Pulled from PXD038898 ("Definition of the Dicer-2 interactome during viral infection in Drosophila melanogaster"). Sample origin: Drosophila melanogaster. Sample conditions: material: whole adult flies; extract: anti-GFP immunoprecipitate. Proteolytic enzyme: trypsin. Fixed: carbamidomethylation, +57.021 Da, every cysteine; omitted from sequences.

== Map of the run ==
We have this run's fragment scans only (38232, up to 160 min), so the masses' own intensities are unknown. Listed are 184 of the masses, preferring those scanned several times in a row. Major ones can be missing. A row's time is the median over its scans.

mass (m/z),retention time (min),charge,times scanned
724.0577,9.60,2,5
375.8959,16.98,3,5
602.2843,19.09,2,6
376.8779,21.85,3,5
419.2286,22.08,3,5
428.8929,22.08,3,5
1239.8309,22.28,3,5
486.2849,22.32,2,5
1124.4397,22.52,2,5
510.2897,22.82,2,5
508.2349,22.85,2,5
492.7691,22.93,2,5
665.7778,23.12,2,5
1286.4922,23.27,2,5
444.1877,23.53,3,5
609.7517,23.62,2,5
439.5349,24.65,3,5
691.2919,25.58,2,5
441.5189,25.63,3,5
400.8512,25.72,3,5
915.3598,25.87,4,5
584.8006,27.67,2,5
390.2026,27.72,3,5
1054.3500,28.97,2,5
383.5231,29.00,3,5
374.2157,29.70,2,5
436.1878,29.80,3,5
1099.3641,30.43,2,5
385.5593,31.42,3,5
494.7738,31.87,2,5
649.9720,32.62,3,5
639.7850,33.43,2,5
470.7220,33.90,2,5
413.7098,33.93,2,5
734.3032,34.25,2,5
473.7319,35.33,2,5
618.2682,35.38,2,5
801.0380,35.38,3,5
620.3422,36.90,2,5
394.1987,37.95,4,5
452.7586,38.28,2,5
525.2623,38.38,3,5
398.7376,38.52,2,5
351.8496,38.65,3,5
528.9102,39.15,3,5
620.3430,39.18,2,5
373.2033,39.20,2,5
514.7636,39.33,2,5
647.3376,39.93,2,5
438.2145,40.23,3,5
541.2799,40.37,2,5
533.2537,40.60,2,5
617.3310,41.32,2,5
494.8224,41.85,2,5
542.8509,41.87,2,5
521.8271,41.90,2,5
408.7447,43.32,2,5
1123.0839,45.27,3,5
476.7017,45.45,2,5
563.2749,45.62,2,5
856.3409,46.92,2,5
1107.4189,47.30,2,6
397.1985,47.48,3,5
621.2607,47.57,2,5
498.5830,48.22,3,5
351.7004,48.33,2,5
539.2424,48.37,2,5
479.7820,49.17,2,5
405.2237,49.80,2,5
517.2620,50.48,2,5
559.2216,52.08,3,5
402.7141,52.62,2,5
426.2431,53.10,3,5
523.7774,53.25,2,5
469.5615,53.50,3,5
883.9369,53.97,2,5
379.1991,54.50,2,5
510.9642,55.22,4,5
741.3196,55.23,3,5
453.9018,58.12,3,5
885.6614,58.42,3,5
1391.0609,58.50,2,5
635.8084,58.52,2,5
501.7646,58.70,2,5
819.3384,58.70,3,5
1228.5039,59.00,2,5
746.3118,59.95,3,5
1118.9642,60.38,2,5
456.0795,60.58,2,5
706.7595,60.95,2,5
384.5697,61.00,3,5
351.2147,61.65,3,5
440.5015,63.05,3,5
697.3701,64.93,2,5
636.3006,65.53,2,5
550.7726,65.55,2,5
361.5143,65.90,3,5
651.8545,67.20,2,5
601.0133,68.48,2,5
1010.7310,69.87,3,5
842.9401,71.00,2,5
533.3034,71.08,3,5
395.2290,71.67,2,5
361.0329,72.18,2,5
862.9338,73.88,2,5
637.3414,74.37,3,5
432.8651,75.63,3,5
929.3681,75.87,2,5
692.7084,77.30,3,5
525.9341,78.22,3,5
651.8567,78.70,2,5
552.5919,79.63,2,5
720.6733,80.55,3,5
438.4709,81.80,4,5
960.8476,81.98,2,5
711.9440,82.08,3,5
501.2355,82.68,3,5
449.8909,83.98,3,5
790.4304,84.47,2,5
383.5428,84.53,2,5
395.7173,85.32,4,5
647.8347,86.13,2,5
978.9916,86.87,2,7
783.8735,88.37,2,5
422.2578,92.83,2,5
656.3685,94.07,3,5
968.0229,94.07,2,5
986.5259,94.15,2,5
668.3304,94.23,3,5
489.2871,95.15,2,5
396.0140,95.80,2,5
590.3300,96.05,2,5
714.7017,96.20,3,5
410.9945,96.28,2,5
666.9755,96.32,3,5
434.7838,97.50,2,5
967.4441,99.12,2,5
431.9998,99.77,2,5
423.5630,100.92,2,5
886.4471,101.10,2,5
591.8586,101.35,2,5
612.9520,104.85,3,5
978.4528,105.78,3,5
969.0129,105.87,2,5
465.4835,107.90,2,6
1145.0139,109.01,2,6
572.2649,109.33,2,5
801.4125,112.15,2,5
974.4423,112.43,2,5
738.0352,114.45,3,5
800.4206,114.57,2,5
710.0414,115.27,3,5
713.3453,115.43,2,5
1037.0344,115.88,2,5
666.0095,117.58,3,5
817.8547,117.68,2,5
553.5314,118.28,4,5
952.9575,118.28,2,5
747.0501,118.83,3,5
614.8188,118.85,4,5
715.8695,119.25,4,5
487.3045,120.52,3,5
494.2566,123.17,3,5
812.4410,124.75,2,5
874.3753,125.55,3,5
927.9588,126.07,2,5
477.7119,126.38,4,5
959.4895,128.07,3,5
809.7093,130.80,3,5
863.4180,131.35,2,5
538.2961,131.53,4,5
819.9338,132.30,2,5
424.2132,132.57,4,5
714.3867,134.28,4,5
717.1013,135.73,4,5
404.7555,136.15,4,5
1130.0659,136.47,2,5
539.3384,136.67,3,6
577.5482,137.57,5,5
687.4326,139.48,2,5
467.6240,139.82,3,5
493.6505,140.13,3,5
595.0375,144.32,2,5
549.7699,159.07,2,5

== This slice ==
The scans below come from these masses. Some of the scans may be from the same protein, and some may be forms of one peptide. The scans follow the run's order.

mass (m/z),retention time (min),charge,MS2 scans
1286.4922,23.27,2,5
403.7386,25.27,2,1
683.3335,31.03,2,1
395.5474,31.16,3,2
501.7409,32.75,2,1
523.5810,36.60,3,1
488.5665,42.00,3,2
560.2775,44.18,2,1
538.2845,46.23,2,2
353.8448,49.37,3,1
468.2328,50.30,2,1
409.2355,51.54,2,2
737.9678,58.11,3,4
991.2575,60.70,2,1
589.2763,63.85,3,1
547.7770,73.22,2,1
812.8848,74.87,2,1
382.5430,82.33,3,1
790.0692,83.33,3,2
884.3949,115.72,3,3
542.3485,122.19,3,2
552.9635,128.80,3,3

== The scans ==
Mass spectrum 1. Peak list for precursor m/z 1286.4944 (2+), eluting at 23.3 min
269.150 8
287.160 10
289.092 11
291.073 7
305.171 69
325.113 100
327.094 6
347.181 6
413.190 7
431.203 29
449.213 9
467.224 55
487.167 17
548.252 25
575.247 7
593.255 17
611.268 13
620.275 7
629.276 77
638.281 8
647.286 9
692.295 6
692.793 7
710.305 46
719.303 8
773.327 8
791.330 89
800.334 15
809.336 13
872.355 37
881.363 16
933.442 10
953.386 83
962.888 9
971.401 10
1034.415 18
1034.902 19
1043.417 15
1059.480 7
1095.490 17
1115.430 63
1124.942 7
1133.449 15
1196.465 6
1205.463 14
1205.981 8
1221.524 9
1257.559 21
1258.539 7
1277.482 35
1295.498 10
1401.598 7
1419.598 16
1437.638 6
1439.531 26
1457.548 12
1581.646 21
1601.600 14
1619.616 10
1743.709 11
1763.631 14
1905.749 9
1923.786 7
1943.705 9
Candidate sequences: unidentified

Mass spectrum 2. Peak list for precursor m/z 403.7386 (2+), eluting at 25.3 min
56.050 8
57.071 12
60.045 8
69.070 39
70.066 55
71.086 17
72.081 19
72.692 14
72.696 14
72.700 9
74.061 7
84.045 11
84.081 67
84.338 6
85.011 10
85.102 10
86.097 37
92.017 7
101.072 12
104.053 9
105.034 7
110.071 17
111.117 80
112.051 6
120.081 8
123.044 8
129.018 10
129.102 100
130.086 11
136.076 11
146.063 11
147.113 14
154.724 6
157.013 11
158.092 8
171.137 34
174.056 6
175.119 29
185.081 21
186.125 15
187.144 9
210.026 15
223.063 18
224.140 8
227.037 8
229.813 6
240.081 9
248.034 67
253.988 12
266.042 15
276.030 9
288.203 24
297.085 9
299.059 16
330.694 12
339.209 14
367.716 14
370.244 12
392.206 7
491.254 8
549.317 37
Candidate sequences: not identified

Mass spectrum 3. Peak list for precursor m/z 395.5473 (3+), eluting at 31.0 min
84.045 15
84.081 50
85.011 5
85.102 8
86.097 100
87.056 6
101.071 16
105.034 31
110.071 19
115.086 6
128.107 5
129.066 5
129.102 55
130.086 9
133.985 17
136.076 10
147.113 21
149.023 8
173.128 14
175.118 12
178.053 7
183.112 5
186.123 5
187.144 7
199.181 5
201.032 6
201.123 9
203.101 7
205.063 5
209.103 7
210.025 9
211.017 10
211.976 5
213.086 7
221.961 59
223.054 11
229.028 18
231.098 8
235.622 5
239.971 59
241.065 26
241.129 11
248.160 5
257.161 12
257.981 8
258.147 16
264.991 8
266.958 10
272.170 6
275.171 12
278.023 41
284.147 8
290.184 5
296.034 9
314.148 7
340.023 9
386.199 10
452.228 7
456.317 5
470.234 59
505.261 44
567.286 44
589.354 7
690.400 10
Candidate sequences:
- TRPDPITEQK (near certain)
Protein: Mediator of RNA polymerase II transcription subunit 8 (MED8, A1ZBT5)
Matched peaks: 147.11: y1 | 275.17: y2 | 505.26: y4 | 470.23: b4 | 235.62: b4^2+ | 567.29: b5 | 284.15: b5^2+ | 129.10: y1-H2O | 130.09: y1-NH3 | 257.16: y2-H2O | 258.15: y2-NH3 | 386.20: y3-H2O | 241.13: b2-NH3 | 452.23: b4-H2O | 84.05: E-H2O immonium | 84.08: K-NH3 immonium | 86.10: L/I immonium | 101.07: Q immonium

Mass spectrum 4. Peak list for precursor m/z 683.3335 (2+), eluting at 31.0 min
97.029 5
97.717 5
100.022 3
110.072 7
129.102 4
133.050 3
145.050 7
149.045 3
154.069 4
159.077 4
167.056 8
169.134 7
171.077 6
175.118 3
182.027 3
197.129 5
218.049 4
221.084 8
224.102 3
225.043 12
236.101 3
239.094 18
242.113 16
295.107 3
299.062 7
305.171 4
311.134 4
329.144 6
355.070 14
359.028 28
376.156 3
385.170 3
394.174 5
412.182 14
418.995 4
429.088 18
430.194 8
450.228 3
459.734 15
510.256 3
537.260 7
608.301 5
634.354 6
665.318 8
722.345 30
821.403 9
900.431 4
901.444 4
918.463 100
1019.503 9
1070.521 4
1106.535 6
Candidate sequences:
- ASTSTPVGGASTSSR (near certain)
Protein: Lamin-C (LamC, Q03427)
Matched peaks: 175.12: y1 | 450.23: y4 | 537.26: y5 | 608.30: y6 | 665.32: y7 | 722.35: y8 | 821.40: y9 | 918.46: y10 | 459.73: y10^2+ | 1019.50: y11 | 510.26: y11^2+ | 1106.54: y12 | 159.08: b2 | 901.44: y10-NH3 | 242.11: b3-H2O | 329.14: b4-H2O | 430.19: b5-H2O | 169.13: int. PV-CO | 197.13: int. PV

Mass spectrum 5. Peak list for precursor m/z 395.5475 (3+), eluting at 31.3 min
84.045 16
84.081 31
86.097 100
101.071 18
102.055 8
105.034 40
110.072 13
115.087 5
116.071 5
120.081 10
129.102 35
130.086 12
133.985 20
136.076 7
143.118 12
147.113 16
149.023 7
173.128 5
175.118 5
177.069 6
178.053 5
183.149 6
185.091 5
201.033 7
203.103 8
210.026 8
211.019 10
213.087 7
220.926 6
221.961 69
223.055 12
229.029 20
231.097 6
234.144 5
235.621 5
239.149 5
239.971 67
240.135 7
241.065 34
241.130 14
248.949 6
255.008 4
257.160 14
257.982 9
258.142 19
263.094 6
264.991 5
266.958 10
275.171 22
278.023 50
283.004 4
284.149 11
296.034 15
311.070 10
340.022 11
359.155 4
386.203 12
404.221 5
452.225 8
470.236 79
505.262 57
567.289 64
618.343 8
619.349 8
Same precursor as scan 3 and at about the same time. Shared peaks include scan 3's b4, b4^2+, b5, b5^2+, y1, y2 and y4.
Candidate sequences:
- TRPDPITEQK (near certain)
Protein: Mediator of RNA polymerase II transcription subunit 8 (MED8, A1ZBT5)
Matched peaks: 147.11: y1 | 275.17: y2 | 505.26: y4 | 618.34: y5 | 470.24: b4 | 235.62: b4^2+ | 567.29: b5 | 284.15: b5^2+ | 129.10: y1-H2O | 130.09: y1-NH3 | 257.16: y2-H2O | 258.14: y2-NH3 | 386.20: y3-H2O | 241.13: b2-NH3 | 452.23: b4-H2O | 359.16: int. TEQ | 84.05: E-H2O immonium | 84.08: K-NH3 immonium | 86.10: L/I immonium | 101.07: Q immonium | 102.06: E immonium

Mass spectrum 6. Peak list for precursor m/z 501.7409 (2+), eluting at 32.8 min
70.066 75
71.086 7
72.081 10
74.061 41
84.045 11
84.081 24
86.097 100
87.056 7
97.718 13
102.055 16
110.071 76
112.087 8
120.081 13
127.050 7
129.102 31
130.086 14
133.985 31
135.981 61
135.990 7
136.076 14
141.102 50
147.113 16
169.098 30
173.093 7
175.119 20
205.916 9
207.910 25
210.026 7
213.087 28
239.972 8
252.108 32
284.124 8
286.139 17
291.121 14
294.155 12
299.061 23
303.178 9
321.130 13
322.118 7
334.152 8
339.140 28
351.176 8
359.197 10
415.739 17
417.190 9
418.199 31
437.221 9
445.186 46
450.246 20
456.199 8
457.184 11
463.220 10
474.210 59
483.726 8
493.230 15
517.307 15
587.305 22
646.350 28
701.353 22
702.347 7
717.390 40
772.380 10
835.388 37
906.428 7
Candidate sequences:
- [+42.0106]-STANHFQR (near certain)
Protein: Cyclic GMP-AMP synthase-like protein (CG7194, Q9VSH0)
Matched peaks: 175.12: y1 | 303.18: y2 | 450.25: y3 | 587.31: y4 | 294.16: y4^2+ | 701.35: y5 | 351.18: y5^2+ | 772.38: y6 | 437.22: y7^2+ | 213.09: b2-H2O | 284.12: b3-H2O | 102.06: a1 | 493.23: precursor-NH3^2+ | 74.06: T immonium | 84.05: Q-NH3 immonium | 87.06: N immonium | 110.07: H immonium | 112.09: R-NH3 immonium | 120.08: F immonium

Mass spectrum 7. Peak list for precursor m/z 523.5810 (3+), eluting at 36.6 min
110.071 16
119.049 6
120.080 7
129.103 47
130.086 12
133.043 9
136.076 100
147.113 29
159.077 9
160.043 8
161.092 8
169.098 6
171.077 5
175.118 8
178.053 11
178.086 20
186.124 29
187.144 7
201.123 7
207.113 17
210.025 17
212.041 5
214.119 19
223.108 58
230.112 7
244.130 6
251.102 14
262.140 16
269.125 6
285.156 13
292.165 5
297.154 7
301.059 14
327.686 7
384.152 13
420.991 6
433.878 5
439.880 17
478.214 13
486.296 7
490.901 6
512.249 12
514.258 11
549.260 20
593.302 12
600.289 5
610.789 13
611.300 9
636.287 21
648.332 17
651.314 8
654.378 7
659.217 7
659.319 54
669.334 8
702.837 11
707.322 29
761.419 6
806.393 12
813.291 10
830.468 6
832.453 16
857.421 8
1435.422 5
Candidate sequences:
- YSPGNDKVASASEDK isolated at M+1 (near certain)
Protein: Uncharacterized protein (Ski8, Q9XZ19)
Matched peaks: 147.11: y1 | 262.14: y2 | 478.21: y4 | 549.26: y5 | 636.29: y6 | 707.32: y7 | 806.39: y8 | 610.79: y12^2+ | 659.32: y13^2+ | 439.88: y13^3+ | 702.84: y14^2+ | 251.10: b2 | 129.10: y1-H2O | 130.09: y1-NH3 | 244.13: y2-H2O | 223.11: a2 | 159.08: int. AS | 230.11: int. ASA | 269.13: int. PGN | 384.15: int. PGND | 512.25: int. PGNDK | 136.08: Y immonium

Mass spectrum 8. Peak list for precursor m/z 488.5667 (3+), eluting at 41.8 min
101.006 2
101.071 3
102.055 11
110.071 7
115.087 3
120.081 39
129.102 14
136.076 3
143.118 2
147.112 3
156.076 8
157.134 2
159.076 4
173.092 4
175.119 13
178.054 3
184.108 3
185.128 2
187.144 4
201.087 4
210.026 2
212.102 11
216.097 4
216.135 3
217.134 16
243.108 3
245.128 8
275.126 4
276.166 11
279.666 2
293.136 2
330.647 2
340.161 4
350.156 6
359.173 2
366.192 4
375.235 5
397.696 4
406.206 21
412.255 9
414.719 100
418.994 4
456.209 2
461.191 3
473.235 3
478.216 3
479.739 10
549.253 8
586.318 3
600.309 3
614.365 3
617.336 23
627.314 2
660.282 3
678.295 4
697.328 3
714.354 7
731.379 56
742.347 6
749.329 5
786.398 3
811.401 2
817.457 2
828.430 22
Candidate sequences:
- SKEQLEAEAQGHH (very likely)
Protein: ATP synthase subunit d, mitochondrial (ATPsynD, Q24251)
Matched peaks: 156.08: y1 | 293.14: y2 | 350.16: y3 | 478.22: y4 | 549.25: y5 | 275.13: y5^2+ | 678.30: y6 | 749.33: y7 | 216.14: b2 | 173.09: b3^2+ | 473.24: b4 | 586.32: b5 | 786.40: b7 | 461.19: y4-NH3 | 660.28: y6-H2O | 330.65: y6-H2O^2+ | 456.21: b4-NH3 | 101.07: Q immonium | 102.06: E immonium | 110.07: H immonium
Apparently also in the isolation window: FPNQNVTR (2+), giving 175.12: y1 | 245.13: b2 | 276.17: y2 | 359.17: b3 | 375.24: y3 | 617.34: y5 | 731.38: y6 | 828.43: y7

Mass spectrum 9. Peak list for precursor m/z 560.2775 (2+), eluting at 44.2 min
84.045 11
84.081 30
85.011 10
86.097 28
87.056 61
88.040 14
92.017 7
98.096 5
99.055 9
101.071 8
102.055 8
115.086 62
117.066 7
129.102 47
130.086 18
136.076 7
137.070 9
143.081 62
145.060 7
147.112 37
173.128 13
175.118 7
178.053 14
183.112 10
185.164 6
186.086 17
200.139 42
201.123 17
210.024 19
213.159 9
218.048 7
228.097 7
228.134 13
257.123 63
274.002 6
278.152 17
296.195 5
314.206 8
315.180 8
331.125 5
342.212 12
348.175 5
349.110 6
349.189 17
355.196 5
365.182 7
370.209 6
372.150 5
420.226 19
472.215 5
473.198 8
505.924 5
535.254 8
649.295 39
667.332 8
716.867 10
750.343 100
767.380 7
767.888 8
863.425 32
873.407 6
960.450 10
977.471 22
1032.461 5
Candidate sequences:
- AANLTNDAAMK (near certain)
Protein: Mediator of RNA polymerase II transcription subunit 8 (MED8, A1ZBT5)
Matched peaks: 147.11: y1 | 278.15: y2 | 349.19: y3 | 420.23: y4 | 535.25: y5 | 649.30: y6 | 750.34: y7 | 863.43: y8 | 977.47: y9 | 143.08: b2 | 257.12: b3 | 370.21: b4 | 129.10: y1-H2O | 130.09: y1-NH3 | 960.45: y9-NH3 | 115.09: a2 | 342.21: a4 | 186.09: int. AN | 200.14: int. NL-CO | 228.13: int. NL | 331.13: int. TND | 372.15: int. NDAA | 84.08: K-NH3 immonium | 86.10: L/I immonium | 87.06: N immonium | 88.04: D immonium

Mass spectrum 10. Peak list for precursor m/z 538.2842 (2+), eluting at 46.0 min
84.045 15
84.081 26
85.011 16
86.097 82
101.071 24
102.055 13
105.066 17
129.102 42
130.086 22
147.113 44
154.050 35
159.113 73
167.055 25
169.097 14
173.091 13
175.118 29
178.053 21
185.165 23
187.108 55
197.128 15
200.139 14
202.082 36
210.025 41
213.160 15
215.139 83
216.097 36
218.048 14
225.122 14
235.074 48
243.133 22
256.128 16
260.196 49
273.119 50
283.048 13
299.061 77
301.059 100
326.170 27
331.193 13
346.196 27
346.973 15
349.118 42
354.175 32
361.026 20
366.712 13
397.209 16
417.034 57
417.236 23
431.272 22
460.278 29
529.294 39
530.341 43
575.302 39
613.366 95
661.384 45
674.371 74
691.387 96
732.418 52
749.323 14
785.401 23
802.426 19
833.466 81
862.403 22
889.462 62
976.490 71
Candidate sequences:
- VSSQVDAEIK (near certain)
Protein: ATP synthase subunit d, mitochondrial (ATPsynD, Q24251)
Matched peaks: 147.11: y1 | 260.20: y2 | 460.28: y4 | 575.30: y5 | 674.37: y6 | 802.43: y7 | 889.46: y8 | 976.49: y9 | 187.11: b2 | 129.10: y1-H2O | 130.09: y1-NH3 | 785.40: y7-NH3 | 169.10: b2-H2O | 256.13: b3-H2O | 159.11: a2 | 84.05: E-H2O immonium | 84.08: K-NH3 immonium | 86.10: L/I immonium | 101.07: Q immonium | 102.06: E immonium

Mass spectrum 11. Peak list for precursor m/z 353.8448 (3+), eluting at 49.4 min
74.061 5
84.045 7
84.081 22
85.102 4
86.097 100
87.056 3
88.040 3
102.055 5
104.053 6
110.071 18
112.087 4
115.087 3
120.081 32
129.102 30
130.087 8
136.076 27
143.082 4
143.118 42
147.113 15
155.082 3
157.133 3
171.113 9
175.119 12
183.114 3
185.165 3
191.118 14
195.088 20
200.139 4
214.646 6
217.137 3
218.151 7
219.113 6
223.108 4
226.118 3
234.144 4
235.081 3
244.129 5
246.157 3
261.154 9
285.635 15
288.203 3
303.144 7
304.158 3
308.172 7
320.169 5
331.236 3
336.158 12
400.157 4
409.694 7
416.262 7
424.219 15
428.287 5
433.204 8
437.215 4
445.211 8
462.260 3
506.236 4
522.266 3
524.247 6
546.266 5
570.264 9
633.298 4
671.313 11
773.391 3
Candidate sequences:
- GLAFTHEER (near certain)
Protein: Malic enzyme (Men, Q9NIW2)
Matched peaks: 175.12: y1 | 304.16: y2 | 433.20: y3 | 570.26: y4 | 285.64: y4^2+ | 671.31: y5 | 336.16: y5^2+ | 409.69: y6^2+ | 445.21: y7^2+ | 171.11: b2 | 143.12: a2 | 191.12: int. AF-CO | 219.11: int. AF | 74.06: T immonium | 84.05: E-H2O immonium | 86.10: L/I immonium | 102.06: E immonium | 110.07: H immonium | 112.09: R-NH3 immonium | 120.08: F immonium

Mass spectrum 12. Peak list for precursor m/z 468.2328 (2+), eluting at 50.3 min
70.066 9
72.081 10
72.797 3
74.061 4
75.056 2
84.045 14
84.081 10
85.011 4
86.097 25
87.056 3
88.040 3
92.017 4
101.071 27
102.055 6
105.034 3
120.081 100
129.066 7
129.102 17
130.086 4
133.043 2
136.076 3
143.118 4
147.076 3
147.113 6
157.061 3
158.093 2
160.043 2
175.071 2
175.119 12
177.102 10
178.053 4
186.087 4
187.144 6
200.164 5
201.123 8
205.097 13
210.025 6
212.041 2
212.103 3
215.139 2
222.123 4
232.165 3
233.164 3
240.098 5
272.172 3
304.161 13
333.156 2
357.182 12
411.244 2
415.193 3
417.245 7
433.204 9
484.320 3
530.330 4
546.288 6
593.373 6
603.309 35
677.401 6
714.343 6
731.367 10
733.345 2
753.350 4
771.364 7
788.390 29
Candidate sequences:
- FGQGLEER (near certain)
Protein: RE20510p (tmn, Q8I0D4)
Matched peaks: 175.12: y1 | 304.16: y2 | 433.20: y3 | 546.29: y4 | 603.31: y5 | 731.37: y6 | 788.39: y7 | 205.10: b2 | 333.16: b3 | 158.09: y1-NH3 | 415.19: y3-H2O | 714.34: y6-NH3 | 357.18: y6-H2O^2+ | 771.36: y7-NH3 | 177.10: a2 | 186.09: int. GQ | 84.05: E-H2O immonium | 86.10: L/I immonium | 101.07: Q immonium | 102.06: E immonium | 120.08: F immonium

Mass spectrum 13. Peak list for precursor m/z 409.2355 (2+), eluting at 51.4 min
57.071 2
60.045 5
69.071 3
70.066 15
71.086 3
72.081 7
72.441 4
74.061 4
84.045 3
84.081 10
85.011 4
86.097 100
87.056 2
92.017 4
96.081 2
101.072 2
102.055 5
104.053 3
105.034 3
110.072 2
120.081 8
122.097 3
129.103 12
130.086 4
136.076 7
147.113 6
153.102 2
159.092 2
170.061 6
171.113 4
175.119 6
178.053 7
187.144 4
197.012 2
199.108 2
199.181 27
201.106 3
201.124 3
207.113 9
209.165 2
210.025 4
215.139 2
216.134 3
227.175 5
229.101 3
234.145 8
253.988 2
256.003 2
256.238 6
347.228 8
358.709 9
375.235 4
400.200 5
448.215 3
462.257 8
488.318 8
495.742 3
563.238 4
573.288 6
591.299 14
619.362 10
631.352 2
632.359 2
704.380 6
Candidate sequences:
- TPMLVTR (likely)
Protein: Protein windpipe (wdp, Q9W266), if the peptide is right
Matched peaks: 175.12: y1 | 375.24: y3 | 488.32: y4 | 619.36: y5 | 358.71: y6^2+ | 199.11: b2 | 74.06: a1 | 171.11: a2 | 70.07: P immonium | 72.08: V immonium | 86.10: L/I immonium | 104.05: M immonium

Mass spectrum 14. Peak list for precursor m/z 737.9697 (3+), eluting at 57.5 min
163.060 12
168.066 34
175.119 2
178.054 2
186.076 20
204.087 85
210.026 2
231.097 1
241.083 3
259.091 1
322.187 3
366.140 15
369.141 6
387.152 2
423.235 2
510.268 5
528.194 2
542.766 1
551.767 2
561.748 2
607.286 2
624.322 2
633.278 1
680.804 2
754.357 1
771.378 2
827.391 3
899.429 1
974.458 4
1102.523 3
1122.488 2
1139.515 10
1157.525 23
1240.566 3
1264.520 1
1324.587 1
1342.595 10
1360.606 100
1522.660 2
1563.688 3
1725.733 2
Candidate sequences:
- EEQFN[+1054.3700]STFR (very likely)
Matched peaks: 175.12: y1 | 322.19: y2 | 423.24: y3 | 510.27: y4 | 771.38: y6 | 899.43: y7 | 259.09: b2 | 387.15: b3 | 607.29: y5-NH3 | 754.36: y6-NH3 | 241.08: b2-H2O | 369.14: b3-H2O | 231.10: a2 | 168.07: HexNAc-2H2O | 186.08: HexNAc-H2O | 204.09: HexNAc | 366.14: HexHexNAc | 528.19: Hex2HexNAc | 680.80: Y1^2+ | 1157.53: Y0 | 1360.61: Y1 | 1563.69: Y2 | 1725.73: Y3

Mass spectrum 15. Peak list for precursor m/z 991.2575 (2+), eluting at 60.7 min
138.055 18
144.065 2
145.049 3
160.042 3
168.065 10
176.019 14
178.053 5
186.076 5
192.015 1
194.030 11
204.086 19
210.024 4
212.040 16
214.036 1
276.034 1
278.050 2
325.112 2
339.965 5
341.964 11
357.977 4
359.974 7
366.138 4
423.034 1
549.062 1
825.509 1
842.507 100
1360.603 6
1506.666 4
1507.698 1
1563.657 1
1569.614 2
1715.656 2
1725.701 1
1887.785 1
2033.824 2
Candidate sequences: no confident match

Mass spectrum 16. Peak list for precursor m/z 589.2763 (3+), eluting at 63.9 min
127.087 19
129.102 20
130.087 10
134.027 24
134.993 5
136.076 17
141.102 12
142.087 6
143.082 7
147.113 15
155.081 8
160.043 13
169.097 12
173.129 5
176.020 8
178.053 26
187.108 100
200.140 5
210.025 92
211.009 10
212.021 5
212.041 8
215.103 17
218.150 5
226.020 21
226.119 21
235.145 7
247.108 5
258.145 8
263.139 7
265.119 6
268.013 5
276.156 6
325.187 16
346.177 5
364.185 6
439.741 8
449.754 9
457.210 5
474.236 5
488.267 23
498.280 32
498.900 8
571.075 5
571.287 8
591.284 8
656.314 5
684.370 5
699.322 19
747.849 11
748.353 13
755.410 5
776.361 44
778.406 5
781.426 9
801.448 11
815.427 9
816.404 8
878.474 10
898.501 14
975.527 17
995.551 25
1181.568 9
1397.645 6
Candidate sequences:
- DVGPSESECRPYIEK (near certain)
Protein: RE20510p (tmn, Q8I0D4)
Matched peaks: 147.11: y1 | 276.16: y2 | 1181.57: y9 | 591.28: y9^2+ | 1397.65: y11 | 699.32: y11^2+ | 747.85: y12^2+ | 498.90: y12^3+ | 776.36: y13^2+ | 215.10: b2 | 129.10: y1-H2O | 130.09: y1-NH3 | 258.15: y2-H2O | 187.11: a2 | 136.08: Y immonium | 748.35: y12^2+ M+1

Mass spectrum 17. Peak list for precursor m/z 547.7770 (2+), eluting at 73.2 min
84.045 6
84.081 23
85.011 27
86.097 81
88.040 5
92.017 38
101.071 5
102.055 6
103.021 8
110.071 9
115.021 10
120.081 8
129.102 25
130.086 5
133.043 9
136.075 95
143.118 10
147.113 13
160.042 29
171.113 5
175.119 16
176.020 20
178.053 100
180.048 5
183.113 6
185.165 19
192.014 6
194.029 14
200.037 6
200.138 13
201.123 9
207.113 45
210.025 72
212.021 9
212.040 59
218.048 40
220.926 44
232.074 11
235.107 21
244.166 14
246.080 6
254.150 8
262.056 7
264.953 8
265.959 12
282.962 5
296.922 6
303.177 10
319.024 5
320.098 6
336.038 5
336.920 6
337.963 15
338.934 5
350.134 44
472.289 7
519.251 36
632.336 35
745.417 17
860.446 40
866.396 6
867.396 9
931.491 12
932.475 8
Candidate sequences:
- YADLLSEQR (near certain)
Protein: Splicing factor 3A subunit 3 (noi, O46106)
Matched peaks: 175.12: y1 | 303.18: y2 | 519.25: y4 | 632.34: y5 | 745.42: y6 | 860.45: y7 | 235.11: b2 | 350.13: b3 | 207.11: a2 | 84.05: E-H2O immonium | 86.10: L/I immonium | 88.04: D immonium | 101.07: Q immonium | 102.06: E immonium | 136.08: Y immonium

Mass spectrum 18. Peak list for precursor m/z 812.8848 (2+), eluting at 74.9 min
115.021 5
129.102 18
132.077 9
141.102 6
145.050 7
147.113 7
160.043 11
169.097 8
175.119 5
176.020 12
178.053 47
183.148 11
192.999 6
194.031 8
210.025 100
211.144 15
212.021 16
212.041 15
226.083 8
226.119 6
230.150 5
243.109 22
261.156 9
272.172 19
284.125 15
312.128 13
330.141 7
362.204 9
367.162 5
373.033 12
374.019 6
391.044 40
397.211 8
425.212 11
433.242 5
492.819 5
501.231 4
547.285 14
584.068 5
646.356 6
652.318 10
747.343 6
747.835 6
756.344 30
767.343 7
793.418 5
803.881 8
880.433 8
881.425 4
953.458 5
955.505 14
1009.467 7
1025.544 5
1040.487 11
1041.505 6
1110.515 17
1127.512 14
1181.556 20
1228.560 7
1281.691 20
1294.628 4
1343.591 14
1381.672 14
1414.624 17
Candidate sequences:
- LPADTSSCFVNATNK (near certain)
Protein: GH01257p (Dmel\CG5107, Q9VBQ4)
Matched peaks: 147.11: y1 | 261.16: y2 | 362.20: y3 | 433.24: y4 | 547.29: y5 | 646.36: y6 | 793.42: y7 | 953.46: y8 | 1040.49: y9 | 1127.51: y10 | 1228.56: y11 | 1343.59: y12 | 1414.62: y13 | 756.34: y14^2+ | 211.14: b2 | 397.21: b4 | 129.10: y1-H2O | 747.34: y14-H2O^2+ | 747.84: y14-NH3^2+ | 183.15: a2 | 803.88: precursor-H2O^2+ | 284.13: int. PAD
Apparently also in the isolation window: NQSLATEIDNHEPR (2+), giving 175.12: y1 | 243.11: b2 | 272.17: y2 | 330.14: b3 | 652.32: y5 | 767.34: y6 | 880.43: y7 | 1009.47: y8 | 1110.52: y9 | 1181.56: y10 | 1381.67: y12

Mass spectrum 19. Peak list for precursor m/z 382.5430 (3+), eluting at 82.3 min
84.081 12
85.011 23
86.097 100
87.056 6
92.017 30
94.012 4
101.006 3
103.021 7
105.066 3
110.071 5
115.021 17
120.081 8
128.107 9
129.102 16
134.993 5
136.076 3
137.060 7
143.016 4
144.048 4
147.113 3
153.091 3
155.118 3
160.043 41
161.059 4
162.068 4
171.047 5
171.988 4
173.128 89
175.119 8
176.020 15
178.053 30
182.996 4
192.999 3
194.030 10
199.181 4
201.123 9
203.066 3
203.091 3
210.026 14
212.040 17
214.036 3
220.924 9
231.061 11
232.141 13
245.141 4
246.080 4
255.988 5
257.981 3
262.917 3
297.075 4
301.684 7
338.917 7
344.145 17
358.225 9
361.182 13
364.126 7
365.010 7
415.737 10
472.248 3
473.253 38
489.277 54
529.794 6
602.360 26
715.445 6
Candidate sequences:
- SIDDLIKEGR (near certain)
Protein: Large ribosomal subunit protein P2 (RpLP2, P05389)
Matched peaks: 175.12: y1 | 232.14: y2 | 361.18: y3 | 489.28: y4 | 245.14: y4^2+ | 602.36: y5 | 301.68: y5^2+ | 715.45: y6 | 358.23: y6^2+ | 415.74: y7^2+ | 473.25: y8^2+ | 529.79: y9^2+ | 201.12: b2 | 472.25: y4-NH3 | 173.13: a2 | 203.07: int. DD-CO | 231.06: int. DD | 344.15: int. IDD | 84.08: K-NH3 immonium | 86.10: L/I immonium

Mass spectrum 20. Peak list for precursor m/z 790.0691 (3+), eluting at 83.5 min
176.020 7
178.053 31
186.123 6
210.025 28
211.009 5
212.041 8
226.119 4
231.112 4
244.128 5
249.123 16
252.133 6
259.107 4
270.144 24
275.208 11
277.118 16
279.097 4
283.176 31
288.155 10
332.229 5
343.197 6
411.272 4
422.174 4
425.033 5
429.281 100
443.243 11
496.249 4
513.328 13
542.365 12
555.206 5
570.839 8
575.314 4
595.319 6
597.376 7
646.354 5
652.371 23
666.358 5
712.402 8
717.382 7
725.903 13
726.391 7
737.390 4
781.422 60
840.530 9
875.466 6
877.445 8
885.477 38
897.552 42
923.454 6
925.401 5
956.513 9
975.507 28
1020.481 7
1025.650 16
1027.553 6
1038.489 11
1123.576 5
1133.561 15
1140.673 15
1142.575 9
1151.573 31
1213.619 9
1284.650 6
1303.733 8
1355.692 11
Candidate sequences:
- LSSMPVGGGGAVAAADAAPAAAAGGDKK (near certain)
Protein: Large ribosomal subunit protein P2 (RpLP2, P05389)
Matched peaks: 275.21: y2 | 575.31: y6 | 646.35: y7 | 717.38: y8 | 885.48: y10 | 443.24: y10^2+ | 956.51: y11 | 1027.55: y12 | 1142.58: y13 | 1213.62: y14 | 1284.65: y15 | 1355.69: y16 | 877.45: y22^2+ | 975.51: y24^2+ | 288.16: b3 | 244.13: y5-NH3^2+ | 270.14: b3-H2O
Apparently also in the isolation window: EFYDKGGQILPGKK (2+), giving 277.12: b2 | 332.23: y3 | 429.28: y4 | 542.37: y5 | 555.21: b4 | 840.53: y8 | 897.55: y9 | 925.40: b8 | 1025.65: y10 | 1038.49: b9 | 1140.67: y11 | 1151.57: b10 | 1303.73: y12

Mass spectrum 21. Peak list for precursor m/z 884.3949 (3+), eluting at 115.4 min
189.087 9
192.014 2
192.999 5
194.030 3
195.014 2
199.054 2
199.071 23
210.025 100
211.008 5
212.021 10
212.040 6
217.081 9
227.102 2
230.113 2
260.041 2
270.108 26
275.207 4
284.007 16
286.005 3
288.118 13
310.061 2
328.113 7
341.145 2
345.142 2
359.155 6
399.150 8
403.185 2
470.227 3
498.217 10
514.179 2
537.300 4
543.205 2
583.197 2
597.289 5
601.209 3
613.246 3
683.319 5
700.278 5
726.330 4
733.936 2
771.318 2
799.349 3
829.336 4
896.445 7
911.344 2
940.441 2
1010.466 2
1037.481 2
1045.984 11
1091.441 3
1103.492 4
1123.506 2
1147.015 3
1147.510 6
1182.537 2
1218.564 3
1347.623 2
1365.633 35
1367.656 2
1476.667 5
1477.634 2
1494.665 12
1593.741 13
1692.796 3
Candidate sequences:
- DTAASDPDDAVVEPEENPFDFDKK (near certain)
Protein: Uncharacterized protein (Ski8, Q9XZ19)
Matched peaks: 275.21: y2 | 537.30: y4 | 896.45: y7 | 1365.63: y11 | 683.32: y11^2+ | 1494.67: y12 | 1593.74: y13 | 1692.80: y14 | 1045.98: y18^2+ | 1103.49: y19^2+ | 1147.02: y20^2+ | 1182.54: y21^2+ | 217.08: b2 | 288.12: b3 | 359.16: b4 | 1347.62: y11-H2O | 1476.67: y12-H2O | 1477.63: y12-NH3 | 1037.48: y18-NH3^2+ | 199.07: b2-H2O | 270.11: b3-H2O | 341.15: b4-H2O | 543.21: b6-H2O | 189.09: a2 | 227.10: int. EP | 230.11: int. AAS | 328.11: int. DPD | 345.14: int. AASD | 399.15: int. PDDA | 498.22: int. PDDAV | 597.29: int. PDDAVV | 1147.51: y20^2+ M+1

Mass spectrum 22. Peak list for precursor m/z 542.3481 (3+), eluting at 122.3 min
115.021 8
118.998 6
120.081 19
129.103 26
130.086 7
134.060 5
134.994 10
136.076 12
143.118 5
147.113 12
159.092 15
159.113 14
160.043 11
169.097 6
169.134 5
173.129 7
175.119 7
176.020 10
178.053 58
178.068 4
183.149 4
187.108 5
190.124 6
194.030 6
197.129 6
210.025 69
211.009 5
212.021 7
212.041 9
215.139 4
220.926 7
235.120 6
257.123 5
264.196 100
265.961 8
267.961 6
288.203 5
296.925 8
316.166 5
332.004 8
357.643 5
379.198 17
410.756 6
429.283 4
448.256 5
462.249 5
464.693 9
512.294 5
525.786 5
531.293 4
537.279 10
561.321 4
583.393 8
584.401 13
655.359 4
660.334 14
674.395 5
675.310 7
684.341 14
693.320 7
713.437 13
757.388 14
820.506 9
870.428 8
Candidate sequences: not identified

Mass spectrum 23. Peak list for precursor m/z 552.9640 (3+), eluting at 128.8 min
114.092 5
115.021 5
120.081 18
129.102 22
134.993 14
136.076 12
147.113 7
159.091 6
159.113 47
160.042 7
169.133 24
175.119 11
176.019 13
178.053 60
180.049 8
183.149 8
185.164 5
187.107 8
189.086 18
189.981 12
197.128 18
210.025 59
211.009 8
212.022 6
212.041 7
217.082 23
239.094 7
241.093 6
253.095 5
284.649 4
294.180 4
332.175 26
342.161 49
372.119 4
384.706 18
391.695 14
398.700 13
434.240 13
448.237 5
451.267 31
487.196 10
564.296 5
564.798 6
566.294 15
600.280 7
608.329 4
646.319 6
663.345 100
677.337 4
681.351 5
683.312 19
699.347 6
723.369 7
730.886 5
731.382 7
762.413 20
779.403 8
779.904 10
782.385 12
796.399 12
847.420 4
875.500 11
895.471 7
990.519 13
Candidate sequences:
- VPVFSHDIVPDYLR (near certain)
Protein: Mediator of RNA polymerase II transcription subunit 8 (MED8, A1ZBT5)
Matched peaks: 175.12: y1 | 451.27: y3 | 566.29: y4 | 663.35: y5 | 332.18: y5^2+ | 762.41: y6 | 875.50: y7 | 990.52: y8 | 564.30: y9^2+ | 681.35: y11^2+ | 730.89: y12^2+ | 779.40: y13^2+ | 197.13: b2 | 782.39: b7 | 391.70: b7^2+ | 895.47: b8 | 448.24: b8^2+ | 434.24: y3-NH3 | 646.32: y5-NH3 | 169.13: a2 | 253.10: int. HD | 487.20: int. FSHD | 683.31: int. PVFSHD | 120.08: F immonium | 136.08: Y immonium | 564.80: y9^2+ M+1 | 731.38: y12^2+ M+1 | 779.90: y13^2+ M+1

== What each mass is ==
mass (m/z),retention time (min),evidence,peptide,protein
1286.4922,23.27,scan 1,no label,-
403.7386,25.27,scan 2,no label,-
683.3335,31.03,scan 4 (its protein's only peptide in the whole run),ASTSTPVGGASTSSR,LamC (rests on one peptide)
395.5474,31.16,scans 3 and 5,TRPDPITEQK,MED8
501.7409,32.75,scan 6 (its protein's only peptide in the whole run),[+42.0106]-STANHFQR,CG7194 (rests on one peptide)
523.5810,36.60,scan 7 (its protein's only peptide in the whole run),YSPGNDKVASASEDK isolated at M+1,Ski8 (rests on one peptide)
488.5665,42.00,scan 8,SKEQLEAEAQGHH,ATPsynD
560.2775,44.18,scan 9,AANLTNDAAMK,MED8
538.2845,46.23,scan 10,VSSQVDAEIK,ATPsynD
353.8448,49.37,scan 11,GLAFTHEER,Men
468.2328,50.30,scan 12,FGQGLEER,tmn
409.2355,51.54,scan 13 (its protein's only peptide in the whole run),TPMLVTR (uncertain),"wdp, if the peptide is right (rests on one peptide)"
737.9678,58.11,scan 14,EEQFN[+1054.3700]STFR,-
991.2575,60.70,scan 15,no label,-
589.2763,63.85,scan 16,DVGPSESECRPYIEK,tmn
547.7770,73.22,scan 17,YADLLSEQR,noi
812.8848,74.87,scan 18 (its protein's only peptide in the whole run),LPADTSSCFVNATNK,GH01257p (Q9VBQ4) (rests on one peptide)
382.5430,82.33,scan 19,SIDDLIKEGR,RpLP2
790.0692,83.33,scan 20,LSSMPVGGGGAVAAADAAPAAAAGGDKK,RpLP2
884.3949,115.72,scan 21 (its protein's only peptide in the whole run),DTAASDPDDAVVEPEENPFDFDKK,Ski8 (rests on one peptide)
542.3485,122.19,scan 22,no label,-
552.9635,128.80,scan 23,VPVFSHDIVPDYLR,MED8

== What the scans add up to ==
- Scans 3, 5, 9 and 23: 3 peptides of Mediator of RNA polymerase II transcription subunit 8 (MED8, A1ZBT5). These scans cover residues 97-120 and 128-138 of its 252 residues.
- Scans 7 and 21: 2 peptides of Uncharacterized protein (Ski8, Q9XZ19). These scans cover residues 24-47 and 304-318 of its 331 residues.
- Scans 8 and 10: 2 peptides of ATP synthase subunit d, mitochondrial (ATPsynD, Q24251). These scans cover residues 86-95 and 166-178 of its 178 residues.
- Scans 12 and 16: 2 peptides of RE20510p (tmn, Q8I0D4). These scans cover residues 27-41 and 642-649 of its 952 residues.
- Scans 19 and 20: 2 peptides of Large ribosomal subunit protein P2 (RpLP2, P05389). These scans cover residues 50-59 and 62-89 of its 113 residues.